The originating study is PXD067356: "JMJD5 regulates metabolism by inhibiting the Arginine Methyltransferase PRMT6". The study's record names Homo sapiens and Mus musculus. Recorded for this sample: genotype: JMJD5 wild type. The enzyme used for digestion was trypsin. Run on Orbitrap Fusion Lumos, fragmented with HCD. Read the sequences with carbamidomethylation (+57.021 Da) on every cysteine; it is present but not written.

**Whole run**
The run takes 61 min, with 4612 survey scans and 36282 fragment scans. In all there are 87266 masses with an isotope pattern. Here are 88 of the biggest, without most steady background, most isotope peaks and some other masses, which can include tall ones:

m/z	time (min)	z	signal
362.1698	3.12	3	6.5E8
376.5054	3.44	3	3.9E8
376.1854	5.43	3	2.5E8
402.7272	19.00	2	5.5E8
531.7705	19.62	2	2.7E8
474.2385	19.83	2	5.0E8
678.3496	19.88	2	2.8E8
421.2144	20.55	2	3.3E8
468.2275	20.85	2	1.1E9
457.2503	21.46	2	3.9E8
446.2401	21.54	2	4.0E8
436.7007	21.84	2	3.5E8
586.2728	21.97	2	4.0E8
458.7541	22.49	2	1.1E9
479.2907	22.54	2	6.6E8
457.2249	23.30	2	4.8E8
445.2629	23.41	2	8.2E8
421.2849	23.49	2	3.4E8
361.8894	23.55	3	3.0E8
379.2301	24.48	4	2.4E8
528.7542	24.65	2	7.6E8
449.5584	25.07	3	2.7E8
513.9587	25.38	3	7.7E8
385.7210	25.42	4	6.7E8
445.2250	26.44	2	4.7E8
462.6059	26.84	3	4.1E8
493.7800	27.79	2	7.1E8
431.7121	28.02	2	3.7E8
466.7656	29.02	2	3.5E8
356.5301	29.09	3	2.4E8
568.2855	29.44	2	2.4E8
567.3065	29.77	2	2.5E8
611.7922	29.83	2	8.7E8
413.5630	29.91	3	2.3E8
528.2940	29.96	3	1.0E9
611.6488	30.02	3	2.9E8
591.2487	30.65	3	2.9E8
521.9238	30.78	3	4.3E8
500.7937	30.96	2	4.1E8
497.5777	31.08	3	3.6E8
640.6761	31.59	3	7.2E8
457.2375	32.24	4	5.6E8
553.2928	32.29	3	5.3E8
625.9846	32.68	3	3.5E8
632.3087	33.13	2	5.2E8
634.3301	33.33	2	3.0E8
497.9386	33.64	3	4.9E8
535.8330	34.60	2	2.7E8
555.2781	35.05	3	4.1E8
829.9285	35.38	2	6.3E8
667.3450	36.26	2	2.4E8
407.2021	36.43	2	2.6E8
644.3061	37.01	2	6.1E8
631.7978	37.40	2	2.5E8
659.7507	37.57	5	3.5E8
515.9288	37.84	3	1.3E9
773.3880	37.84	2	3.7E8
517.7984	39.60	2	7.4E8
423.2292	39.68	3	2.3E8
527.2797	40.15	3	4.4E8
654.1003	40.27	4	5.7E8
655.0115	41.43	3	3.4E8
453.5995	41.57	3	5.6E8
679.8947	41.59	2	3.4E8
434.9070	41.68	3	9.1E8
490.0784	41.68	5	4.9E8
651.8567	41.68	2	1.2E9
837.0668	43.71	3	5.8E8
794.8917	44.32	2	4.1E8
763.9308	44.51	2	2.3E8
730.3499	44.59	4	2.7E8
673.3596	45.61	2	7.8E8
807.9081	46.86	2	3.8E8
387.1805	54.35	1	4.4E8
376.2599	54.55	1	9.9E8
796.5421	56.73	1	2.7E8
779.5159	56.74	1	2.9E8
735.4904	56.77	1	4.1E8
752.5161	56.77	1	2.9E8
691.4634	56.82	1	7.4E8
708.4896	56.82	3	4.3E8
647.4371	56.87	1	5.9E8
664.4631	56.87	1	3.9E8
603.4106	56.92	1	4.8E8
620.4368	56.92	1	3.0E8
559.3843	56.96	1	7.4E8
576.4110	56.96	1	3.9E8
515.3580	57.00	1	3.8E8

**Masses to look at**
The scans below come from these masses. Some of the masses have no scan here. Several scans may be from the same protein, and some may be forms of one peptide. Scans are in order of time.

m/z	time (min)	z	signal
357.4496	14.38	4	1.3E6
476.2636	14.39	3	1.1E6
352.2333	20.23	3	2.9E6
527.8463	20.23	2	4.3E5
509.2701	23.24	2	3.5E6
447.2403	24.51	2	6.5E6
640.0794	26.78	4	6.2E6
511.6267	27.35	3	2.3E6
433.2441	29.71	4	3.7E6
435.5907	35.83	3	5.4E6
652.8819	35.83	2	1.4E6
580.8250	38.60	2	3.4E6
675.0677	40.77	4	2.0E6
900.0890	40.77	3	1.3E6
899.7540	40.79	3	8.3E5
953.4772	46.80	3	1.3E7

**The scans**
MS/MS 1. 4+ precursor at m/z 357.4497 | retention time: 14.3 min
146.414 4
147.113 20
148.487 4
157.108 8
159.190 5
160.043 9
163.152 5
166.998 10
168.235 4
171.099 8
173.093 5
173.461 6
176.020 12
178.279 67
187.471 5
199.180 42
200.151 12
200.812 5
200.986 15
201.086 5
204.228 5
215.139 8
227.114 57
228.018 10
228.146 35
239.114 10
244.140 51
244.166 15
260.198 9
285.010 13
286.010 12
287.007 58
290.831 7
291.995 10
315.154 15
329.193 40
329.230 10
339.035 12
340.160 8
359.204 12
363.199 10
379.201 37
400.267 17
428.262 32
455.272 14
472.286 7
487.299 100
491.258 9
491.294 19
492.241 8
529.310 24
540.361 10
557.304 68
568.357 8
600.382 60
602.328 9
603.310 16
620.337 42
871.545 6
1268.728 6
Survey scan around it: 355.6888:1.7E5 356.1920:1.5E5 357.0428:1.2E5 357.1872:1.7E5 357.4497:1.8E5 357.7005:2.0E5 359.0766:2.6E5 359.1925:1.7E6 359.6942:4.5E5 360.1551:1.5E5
Proposed peptide: SRIAEIHESRTK
How sure: 0.99
Peaks accounted for: 557.304 b5, 227.114 b2-NH3, 244.140 b2, 620.337 y5, 379.201 y6^2, 428.262 b4, 529.310 a5, 147.113 y1, 491.294 y4, 400.267 a4, 603.310 y5-NH3, 329.230 a3, 491.258 y8-H2O^2, 602.328 y5-H2O, 290.831 y7^3

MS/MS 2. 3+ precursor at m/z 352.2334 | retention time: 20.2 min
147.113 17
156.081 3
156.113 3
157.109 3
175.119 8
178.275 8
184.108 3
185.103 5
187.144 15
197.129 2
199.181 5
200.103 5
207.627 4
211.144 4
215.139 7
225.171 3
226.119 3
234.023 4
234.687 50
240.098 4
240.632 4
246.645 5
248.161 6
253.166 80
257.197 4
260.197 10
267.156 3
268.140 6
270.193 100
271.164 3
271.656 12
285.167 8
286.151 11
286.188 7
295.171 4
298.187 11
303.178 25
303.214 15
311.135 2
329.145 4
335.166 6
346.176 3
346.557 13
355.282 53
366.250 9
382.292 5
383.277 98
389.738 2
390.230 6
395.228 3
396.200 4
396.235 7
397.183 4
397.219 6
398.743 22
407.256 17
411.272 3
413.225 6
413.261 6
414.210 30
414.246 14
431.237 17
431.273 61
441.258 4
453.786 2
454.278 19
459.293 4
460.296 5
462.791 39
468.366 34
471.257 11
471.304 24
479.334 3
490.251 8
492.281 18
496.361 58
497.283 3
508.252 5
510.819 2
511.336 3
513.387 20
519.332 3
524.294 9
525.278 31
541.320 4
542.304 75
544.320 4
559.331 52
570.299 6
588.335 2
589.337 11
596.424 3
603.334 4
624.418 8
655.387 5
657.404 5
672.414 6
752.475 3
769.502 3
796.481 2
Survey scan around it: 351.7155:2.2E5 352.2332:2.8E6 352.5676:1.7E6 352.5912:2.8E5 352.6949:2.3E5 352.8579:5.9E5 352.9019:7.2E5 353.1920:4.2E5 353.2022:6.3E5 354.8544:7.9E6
Proposed peptide: IRLLQQRK
How sure: 0.99
Peaks accounted for: 270.193 b2, 383.277 b3, 253.166 b2-NH3, 542.304 y4-NH3, 431.273 y3, 496.361 b4, 355.282 a3, 559.331 y4, 462.791 y7-NH3^2, 468.366 a4, 471.304 y7^2, 147.113 y1, 303.214 y2, 414.246 y3-NH3, 346.557 precursor-NH3^3, 271.656 y4-NH3^2, 366.250 b3-NH3, 624.418 b5, 285.167 QR internal, 286.188 y2-NH3, 413.261 y3-H2O, 413.225 QQR internal, 672.414 y5, 655.387 y5-NH3, 541.320 y4-H2O, 207.627 y3-NH3^2, 596.424 a5, 752.475 b6, 511.336 RLLQ internal, 479.334 b4-NH3

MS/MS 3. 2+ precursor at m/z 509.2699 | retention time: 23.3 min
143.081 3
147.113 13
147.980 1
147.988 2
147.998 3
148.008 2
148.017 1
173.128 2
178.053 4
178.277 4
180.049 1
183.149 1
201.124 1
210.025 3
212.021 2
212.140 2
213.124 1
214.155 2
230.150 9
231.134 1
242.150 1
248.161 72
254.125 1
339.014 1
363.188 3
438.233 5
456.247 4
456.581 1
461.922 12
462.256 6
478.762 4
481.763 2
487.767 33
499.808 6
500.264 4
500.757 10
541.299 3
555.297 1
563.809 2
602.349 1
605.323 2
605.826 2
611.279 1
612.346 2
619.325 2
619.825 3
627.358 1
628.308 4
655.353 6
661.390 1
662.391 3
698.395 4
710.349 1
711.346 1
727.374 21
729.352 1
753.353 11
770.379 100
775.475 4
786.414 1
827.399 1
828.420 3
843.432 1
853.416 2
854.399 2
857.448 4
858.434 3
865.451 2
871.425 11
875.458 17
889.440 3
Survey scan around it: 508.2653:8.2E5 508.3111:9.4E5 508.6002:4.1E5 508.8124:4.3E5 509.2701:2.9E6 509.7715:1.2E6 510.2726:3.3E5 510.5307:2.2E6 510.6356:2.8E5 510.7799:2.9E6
Proposed peptide: (+43.01)-VGGRLEDTK
How sure: 0.90
Peaks accounted for: 770.379 b7, 248.161 y2, 875.458 y8, 147.113 y1, 753.353 b7-NH3, 871.425 b8, 500.757 precursor-NH3^2, 230.150 y2-H2O, 655.353 b6, 438.233 y8^2, 500.264 precursor-H2O^2, 857.448 y8-H2O, 858.434 y8-NH3, 363.188 y3, 143.081 b1, 853.416 b8-H2O, 854.399 b8-NH3, 843.432 a8, 231.134 y2-NH3, 627.358 a6

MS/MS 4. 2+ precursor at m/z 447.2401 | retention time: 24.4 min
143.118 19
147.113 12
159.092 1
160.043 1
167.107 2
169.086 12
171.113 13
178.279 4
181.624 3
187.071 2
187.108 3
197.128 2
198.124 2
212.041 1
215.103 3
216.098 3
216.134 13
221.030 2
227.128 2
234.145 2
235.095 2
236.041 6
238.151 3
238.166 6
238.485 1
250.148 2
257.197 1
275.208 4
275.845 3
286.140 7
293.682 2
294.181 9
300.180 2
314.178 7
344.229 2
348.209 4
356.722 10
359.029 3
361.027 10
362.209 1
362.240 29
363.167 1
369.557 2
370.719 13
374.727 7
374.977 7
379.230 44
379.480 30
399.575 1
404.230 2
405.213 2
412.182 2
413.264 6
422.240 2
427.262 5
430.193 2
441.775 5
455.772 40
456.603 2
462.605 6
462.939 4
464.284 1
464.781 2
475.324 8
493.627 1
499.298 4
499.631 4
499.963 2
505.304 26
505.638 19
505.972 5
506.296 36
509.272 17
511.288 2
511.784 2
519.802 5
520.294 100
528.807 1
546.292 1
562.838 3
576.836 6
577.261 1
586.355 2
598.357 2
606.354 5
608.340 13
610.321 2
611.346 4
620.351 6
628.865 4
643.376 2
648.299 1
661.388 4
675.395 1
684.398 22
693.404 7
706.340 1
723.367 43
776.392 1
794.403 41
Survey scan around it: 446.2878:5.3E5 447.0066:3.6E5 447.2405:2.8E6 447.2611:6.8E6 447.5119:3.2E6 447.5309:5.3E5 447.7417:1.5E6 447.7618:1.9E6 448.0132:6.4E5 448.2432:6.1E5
Proposed peptide: VADVSQFK
How sure: 0.99
Peaks accounted for: 723.367 y6, 794.403 y7, 143.118 a2, 509.272 y4, 608.340 y5, 171.113 b2, 147.113 y1, 294.181 y2, 286.140 b3, 405.213 y3-NH3, 422.240 y3, 404.230 y3-H2O, 430.193 DVSQ internal, 706.340 y6-NH3, 776.392 y7-H2O, 363.167 SQF internal

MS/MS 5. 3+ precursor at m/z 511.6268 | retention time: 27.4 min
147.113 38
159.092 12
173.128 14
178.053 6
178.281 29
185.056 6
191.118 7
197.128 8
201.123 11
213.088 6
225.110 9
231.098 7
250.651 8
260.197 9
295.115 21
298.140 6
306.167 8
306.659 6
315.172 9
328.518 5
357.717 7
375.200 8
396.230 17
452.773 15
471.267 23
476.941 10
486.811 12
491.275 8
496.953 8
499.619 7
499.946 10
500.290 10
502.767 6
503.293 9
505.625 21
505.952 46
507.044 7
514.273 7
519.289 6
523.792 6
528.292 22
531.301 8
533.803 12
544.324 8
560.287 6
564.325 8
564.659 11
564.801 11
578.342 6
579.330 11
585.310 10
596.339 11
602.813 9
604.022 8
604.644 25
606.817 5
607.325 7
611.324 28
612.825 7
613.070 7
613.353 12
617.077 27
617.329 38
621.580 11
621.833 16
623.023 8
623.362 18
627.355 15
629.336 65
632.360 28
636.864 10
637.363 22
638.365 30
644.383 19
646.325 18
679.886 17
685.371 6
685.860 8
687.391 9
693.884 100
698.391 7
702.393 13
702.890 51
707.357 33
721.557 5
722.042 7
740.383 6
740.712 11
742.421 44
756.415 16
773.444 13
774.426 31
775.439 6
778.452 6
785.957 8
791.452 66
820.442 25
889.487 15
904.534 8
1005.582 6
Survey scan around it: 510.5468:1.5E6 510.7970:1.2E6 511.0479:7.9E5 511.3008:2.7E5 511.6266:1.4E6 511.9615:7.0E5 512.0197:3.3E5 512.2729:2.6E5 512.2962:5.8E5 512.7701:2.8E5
Proposed peptide: NSRAVTIFIRGGNK
How sure: 0.99
Peaks accounted for: 693.884 b13^2, 791.452 y7, 629.336 b6, 505.952 precursor-NH3^3, 742.421 b7, 147.113 y1, 774.426 y7-NH3, 611.324 b6-H2O, 528.292 b5, 505.625 precursor-H2O^3, 644.383 y6, 396.230 y7^2, 627.355 y6-NH3, 889.487 b8, 452.773 y8^2, 173.128 VT-CO internal, 201.123 VT internal, 500.290 a5, 636.864 b12^2, 315.172 b6^2, 503.293 y9^2, 904.534 y8, 306.167 b6-H2O^2, 531.301 y5, 375.200 y4, 514.273 y5-NH3, 306.659 b6-NH3^2, 1005.582 y9, 685.371 b13-NH3^2, 185.056 b2-NH3

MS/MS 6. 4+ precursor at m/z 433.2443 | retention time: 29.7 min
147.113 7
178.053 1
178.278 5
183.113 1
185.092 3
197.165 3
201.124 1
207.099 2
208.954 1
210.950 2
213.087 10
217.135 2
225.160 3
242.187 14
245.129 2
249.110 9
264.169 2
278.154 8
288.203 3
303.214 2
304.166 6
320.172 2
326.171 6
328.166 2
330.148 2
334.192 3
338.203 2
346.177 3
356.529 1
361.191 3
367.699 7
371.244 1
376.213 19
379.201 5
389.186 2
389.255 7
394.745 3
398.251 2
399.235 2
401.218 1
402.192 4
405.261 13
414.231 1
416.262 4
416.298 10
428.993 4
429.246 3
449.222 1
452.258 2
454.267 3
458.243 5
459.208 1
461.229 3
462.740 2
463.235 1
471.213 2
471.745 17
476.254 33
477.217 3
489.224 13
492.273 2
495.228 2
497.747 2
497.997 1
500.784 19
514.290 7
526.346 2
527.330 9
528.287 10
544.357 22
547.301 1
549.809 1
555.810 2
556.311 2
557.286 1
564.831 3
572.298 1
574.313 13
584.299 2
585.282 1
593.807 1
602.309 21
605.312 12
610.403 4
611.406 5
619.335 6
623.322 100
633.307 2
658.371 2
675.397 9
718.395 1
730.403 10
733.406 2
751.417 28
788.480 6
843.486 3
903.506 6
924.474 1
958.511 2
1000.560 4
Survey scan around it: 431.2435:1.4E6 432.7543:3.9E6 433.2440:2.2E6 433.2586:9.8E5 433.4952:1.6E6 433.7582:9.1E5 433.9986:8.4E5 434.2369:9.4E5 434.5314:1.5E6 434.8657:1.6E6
Proposed peptide: RMNSLKPDLMQLRK
How sure: 0.99
Peaks accounted for: 544.357 y4, 602.309 b5, 500.784 y8^2, 471.745 b8^2, 574.313 a5, 489.224 b4, 416.298 y3, 528.287 b9^2, 730.403 b6, 675.397 y5, 527.330 y4-NH3, 147.113 y1, 326.171 PDL internal, 903.506 y7, 788.480 y6, 402.192 b3, 1000.560 y8, 428.993 precursor-NH3^4, 429.246 precursor-NH3^4 isotope, 461.229 a4, 564.831 y9^2, 394.745 y6^2, 454.267 LKPD internal, 334.192 y8^3, 303.214 y2, 338.203 y5^2, 452.258 y7^2, 658.371 y5-NH3, 462.740 b8-H2O^2, 492.273 y8-NH3^2, 264.169 y4-NH3^2, 471.213 b4-H2O, 526.346 y4-H2O, 398.251 QLR internal, 584.299 b5-H2O, 463.235 b8-NH3^2, 585.282 b5-NH3, 593.807 b10^2, 924.474 b8-H2O, 414.231 b7^2
Further peaks fit a co-eluting peptide: IKFPTMK/2 at m/z 432.75, with 242.187 b2, 278.154 y2, 379.201 y3, 389.255 b3, 476.254 y4, 623.322 y5, 718.395 b6, 751.417 y6

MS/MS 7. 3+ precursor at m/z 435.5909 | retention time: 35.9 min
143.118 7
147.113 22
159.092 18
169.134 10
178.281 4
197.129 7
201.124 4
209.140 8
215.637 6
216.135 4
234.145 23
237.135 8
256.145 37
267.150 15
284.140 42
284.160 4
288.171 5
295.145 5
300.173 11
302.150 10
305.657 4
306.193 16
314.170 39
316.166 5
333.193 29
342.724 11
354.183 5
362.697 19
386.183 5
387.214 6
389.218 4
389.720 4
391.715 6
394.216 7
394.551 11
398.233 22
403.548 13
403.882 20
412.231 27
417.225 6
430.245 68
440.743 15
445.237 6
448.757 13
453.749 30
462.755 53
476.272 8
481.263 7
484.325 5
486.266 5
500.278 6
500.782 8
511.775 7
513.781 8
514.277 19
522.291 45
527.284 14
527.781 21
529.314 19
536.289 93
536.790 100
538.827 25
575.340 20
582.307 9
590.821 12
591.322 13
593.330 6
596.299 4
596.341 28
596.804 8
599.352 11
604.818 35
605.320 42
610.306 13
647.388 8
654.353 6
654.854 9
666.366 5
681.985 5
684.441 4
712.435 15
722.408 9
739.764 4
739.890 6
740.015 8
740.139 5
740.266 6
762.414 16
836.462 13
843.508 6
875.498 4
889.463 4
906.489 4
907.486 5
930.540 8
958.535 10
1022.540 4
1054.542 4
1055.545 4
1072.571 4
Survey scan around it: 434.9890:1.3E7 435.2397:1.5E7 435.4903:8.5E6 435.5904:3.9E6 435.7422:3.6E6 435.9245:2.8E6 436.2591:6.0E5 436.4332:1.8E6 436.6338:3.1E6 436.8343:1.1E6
Proposed peptide: LDTRLLYPVSK
How sure: 0.90
Peaks accounted for: 596.341 y10^2, 538.827 y9^2, 234.145 y2, 147.113 y1, 712.435 b6, 599.352 b5, 215.637 y4^2, 593.330 y5, 486.266 b4, 216.135 y2-H2O, 875.498 b7, 684.441 a6, 201.124 a2

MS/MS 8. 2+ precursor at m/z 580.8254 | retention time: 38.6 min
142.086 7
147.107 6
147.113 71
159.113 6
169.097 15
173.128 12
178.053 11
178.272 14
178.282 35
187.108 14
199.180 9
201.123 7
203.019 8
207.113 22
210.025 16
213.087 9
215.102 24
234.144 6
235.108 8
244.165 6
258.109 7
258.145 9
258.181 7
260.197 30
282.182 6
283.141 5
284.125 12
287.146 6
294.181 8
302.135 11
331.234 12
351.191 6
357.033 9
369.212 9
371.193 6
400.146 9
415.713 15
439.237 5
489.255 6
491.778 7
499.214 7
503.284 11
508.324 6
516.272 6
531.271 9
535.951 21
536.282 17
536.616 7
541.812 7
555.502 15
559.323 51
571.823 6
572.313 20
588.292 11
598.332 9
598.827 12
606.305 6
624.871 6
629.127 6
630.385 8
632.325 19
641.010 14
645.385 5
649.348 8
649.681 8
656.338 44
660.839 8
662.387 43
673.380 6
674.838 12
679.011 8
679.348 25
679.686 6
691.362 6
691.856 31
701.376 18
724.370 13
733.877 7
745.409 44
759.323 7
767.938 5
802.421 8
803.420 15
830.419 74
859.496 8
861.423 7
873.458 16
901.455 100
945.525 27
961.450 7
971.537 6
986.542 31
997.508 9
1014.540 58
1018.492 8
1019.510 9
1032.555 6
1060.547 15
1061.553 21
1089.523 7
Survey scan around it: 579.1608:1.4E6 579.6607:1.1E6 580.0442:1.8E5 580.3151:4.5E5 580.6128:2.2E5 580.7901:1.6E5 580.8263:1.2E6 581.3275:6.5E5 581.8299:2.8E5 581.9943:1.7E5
Proposed peptide: (+43.01)-SRLMGLEALK
How sure: 0.45
Peaks accounted for: 901.455 b8, 830.419 b7, 147.113 y1, 1014.540 b9, 986.542 a9, 260.197 y2, 572.313 precursor-NH3^2, 701.376 b6, 873.458 a8, 415.713 b7^2, 331.234 y3, 588.292 b5, 997.508 b9-NH3, 531.271 b4, 630.385 y6, 802.421 a7, 571.823 precursor-H2O^2, 351.191 b6^2, 371.193 GLEA internal, 673.380 a6, 287.146 b2

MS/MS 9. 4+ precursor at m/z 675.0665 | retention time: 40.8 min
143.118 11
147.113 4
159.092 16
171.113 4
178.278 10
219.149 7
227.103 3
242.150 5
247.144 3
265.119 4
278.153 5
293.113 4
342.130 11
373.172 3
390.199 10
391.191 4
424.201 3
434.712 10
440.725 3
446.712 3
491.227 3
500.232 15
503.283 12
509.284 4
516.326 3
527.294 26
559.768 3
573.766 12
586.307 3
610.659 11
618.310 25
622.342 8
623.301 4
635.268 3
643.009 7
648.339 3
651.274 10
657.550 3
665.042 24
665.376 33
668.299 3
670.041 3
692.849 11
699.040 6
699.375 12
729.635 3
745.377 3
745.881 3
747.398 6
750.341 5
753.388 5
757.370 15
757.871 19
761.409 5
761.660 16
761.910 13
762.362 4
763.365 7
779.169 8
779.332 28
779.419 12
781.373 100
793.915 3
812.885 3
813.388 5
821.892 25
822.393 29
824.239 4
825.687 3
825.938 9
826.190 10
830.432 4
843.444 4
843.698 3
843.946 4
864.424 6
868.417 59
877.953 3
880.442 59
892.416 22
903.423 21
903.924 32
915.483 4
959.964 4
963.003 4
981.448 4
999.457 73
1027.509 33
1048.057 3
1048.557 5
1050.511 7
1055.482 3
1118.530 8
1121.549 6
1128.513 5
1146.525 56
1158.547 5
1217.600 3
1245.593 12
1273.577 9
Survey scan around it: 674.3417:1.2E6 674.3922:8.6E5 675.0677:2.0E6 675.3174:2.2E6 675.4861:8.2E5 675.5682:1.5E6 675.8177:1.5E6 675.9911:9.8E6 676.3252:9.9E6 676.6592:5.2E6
Proposed peptide: SREYDQLYEEYTRTSQELQMK
How sure: 0.99
Peaks accounted for: 1146.525 b18^2, 903.924 y14^2 isotope, 822.393 y13^2 isotope, 779.332 b6, 821.892 y13^2, 892.416 b7, 903.423 y14^2, 757.871 y12^2 isotope, 757.370 y12^2, 692.849 y11^2, 651.274 b5, 864.424 a7, 813.388 y13-H2O^2 isotope, 278.153 y2, 959.964 y15^2, 147.113 y1, 812.885 y13-H2O^2, 446.712 b7^2, 648.339 y5, 1055.482 b8

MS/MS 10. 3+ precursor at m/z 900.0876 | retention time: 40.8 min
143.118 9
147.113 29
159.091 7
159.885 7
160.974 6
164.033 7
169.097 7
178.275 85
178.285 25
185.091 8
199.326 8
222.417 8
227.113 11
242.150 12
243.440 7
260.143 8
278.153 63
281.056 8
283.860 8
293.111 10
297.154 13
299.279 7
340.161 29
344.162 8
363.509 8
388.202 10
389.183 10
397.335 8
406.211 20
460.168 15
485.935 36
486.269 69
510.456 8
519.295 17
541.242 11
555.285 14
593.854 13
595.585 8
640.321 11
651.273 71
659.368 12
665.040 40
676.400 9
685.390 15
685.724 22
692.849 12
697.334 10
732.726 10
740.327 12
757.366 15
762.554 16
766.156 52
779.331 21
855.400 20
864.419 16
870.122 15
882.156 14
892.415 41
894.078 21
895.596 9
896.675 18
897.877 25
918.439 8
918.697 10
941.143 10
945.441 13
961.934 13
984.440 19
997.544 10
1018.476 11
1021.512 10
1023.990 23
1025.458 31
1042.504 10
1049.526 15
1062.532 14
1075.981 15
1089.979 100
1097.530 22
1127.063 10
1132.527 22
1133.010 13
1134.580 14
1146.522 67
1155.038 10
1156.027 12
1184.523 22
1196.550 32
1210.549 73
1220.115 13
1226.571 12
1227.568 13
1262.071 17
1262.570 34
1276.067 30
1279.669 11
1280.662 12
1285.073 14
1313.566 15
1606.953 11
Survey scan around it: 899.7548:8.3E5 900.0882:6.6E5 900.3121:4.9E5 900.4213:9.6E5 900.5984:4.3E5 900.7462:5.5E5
Proposed peptide: SREYDQLYEEYTRTSQELQMK via the M+1 peak
How sure: 0.99
Peaks accounted for: 1089.979 b17^2, 1210.549 b19^2, 651.273 b5, 1146.522 b18^2, 278.153 y2, 892.415 b7, 1025.458 b16^2, 1276.067 b20^2, 147.113 y1, 1023.990 y16^2, 1184.523 b9, 779.331 b6, 894.078 precursor-NH3^3, 406.211 y3, 519.295 y4, 864.419 a7, 1313.566 b10, 757.366 y12^2, 1227.568 y19^2, 692.849 y11^2, 227.113 b2-NH3, 388.202 y3-H2O, 389.183 y3-NH3, 260.143 y2-H2O

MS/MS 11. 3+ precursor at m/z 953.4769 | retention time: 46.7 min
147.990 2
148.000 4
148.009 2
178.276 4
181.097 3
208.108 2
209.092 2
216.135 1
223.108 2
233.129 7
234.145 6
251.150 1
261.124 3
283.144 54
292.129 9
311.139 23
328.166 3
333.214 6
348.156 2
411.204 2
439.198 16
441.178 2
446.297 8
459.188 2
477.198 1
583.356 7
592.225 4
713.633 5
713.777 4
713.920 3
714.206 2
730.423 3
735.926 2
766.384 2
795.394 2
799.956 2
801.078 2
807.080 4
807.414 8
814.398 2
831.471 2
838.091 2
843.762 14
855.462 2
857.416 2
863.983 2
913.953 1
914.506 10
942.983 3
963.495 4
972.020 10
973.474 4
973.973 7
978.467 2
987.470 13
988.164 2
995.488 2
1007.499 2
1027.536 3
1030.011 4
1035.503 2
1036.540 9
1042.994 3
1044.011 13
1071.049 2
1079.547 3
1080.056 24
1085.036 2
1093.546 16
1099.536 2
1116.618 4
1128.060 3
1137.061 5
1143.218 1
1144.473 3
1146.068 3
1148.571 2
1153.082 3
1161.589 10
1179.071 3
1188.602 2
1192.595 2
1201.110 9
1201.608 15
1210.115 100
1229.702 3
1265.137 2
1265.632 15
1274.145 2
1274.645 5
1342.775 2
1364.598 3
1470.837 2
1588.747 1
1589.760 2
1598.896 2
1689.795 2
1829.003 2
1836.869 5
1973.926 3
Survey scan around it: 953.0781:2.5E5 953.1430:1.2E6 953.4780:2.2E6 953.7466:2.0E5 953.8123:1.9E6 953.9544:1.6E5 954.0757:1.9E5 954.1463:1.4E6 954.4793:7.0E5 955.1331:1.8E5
Proposed peptide: no peptide assigned

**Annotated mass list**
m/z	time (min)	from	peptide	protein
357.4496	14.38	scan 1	SRIAEIHESRTK	PIK3R2
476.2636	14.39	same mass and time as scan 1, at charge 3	SRIAEIHESRTK	PIK3R2
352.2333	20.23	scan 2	IRLLQQRK	LIN9
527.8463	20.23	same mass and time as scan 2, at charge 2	IRLLQQRK	LIN9
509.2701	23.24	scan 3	(+43.01)-VGGRLEDTK	CCT5
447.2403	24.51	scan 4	VADVSQFK	LIN9
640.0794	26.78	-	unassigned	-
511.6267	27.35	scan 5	NSRAVTIFIRGGNK	CCT5
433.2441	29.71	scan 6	RMNSLKPDLMQLRK	PIK3R2
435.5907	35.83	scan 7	LDTRLLYPVSK	PIK3R2
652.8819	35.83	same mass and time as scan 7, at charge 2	LDTRLLYPVSK	PIK3R2
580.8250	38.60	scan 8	(+43.01)-SRLMGLEALK (only a guess)	CCT5, if the peptide is right
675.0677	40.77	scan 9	SREYDQLYEEYTRTSQELQMK	PIK3R2
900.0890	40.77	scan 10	SREYDQLYEEYTRTSQELQMK via the M+1 peak	PIK3R2
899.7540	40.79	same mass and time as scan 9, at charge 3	SREYDQLYEEYTRTSQELQMK	PIK3R2
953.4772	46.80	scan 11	unassigned	-

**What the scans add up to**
- Scans 1, 6, 7, 9 and 10: 4 peptides of Phosphatidylinositol 3-kinase regulatory subunit beta (PIK3R2, O00459). These scans cover residues 417-427, 457-477, 530-541 and 559-572 of its 728 residues.
- Scans 2 and 4: 2 peptides of Protein lin-9 homolog (LIN9, Q5TKA1). These scans cover residues 195-210 of its 542 residues.
- Scans 3 and 5: 2 peptides of T-complex protein 1 subunit epsilon (CCT5, P48643). These scans cover residues 215-223 and 379-392 of its 541 residues. Scan 8 may belong here too.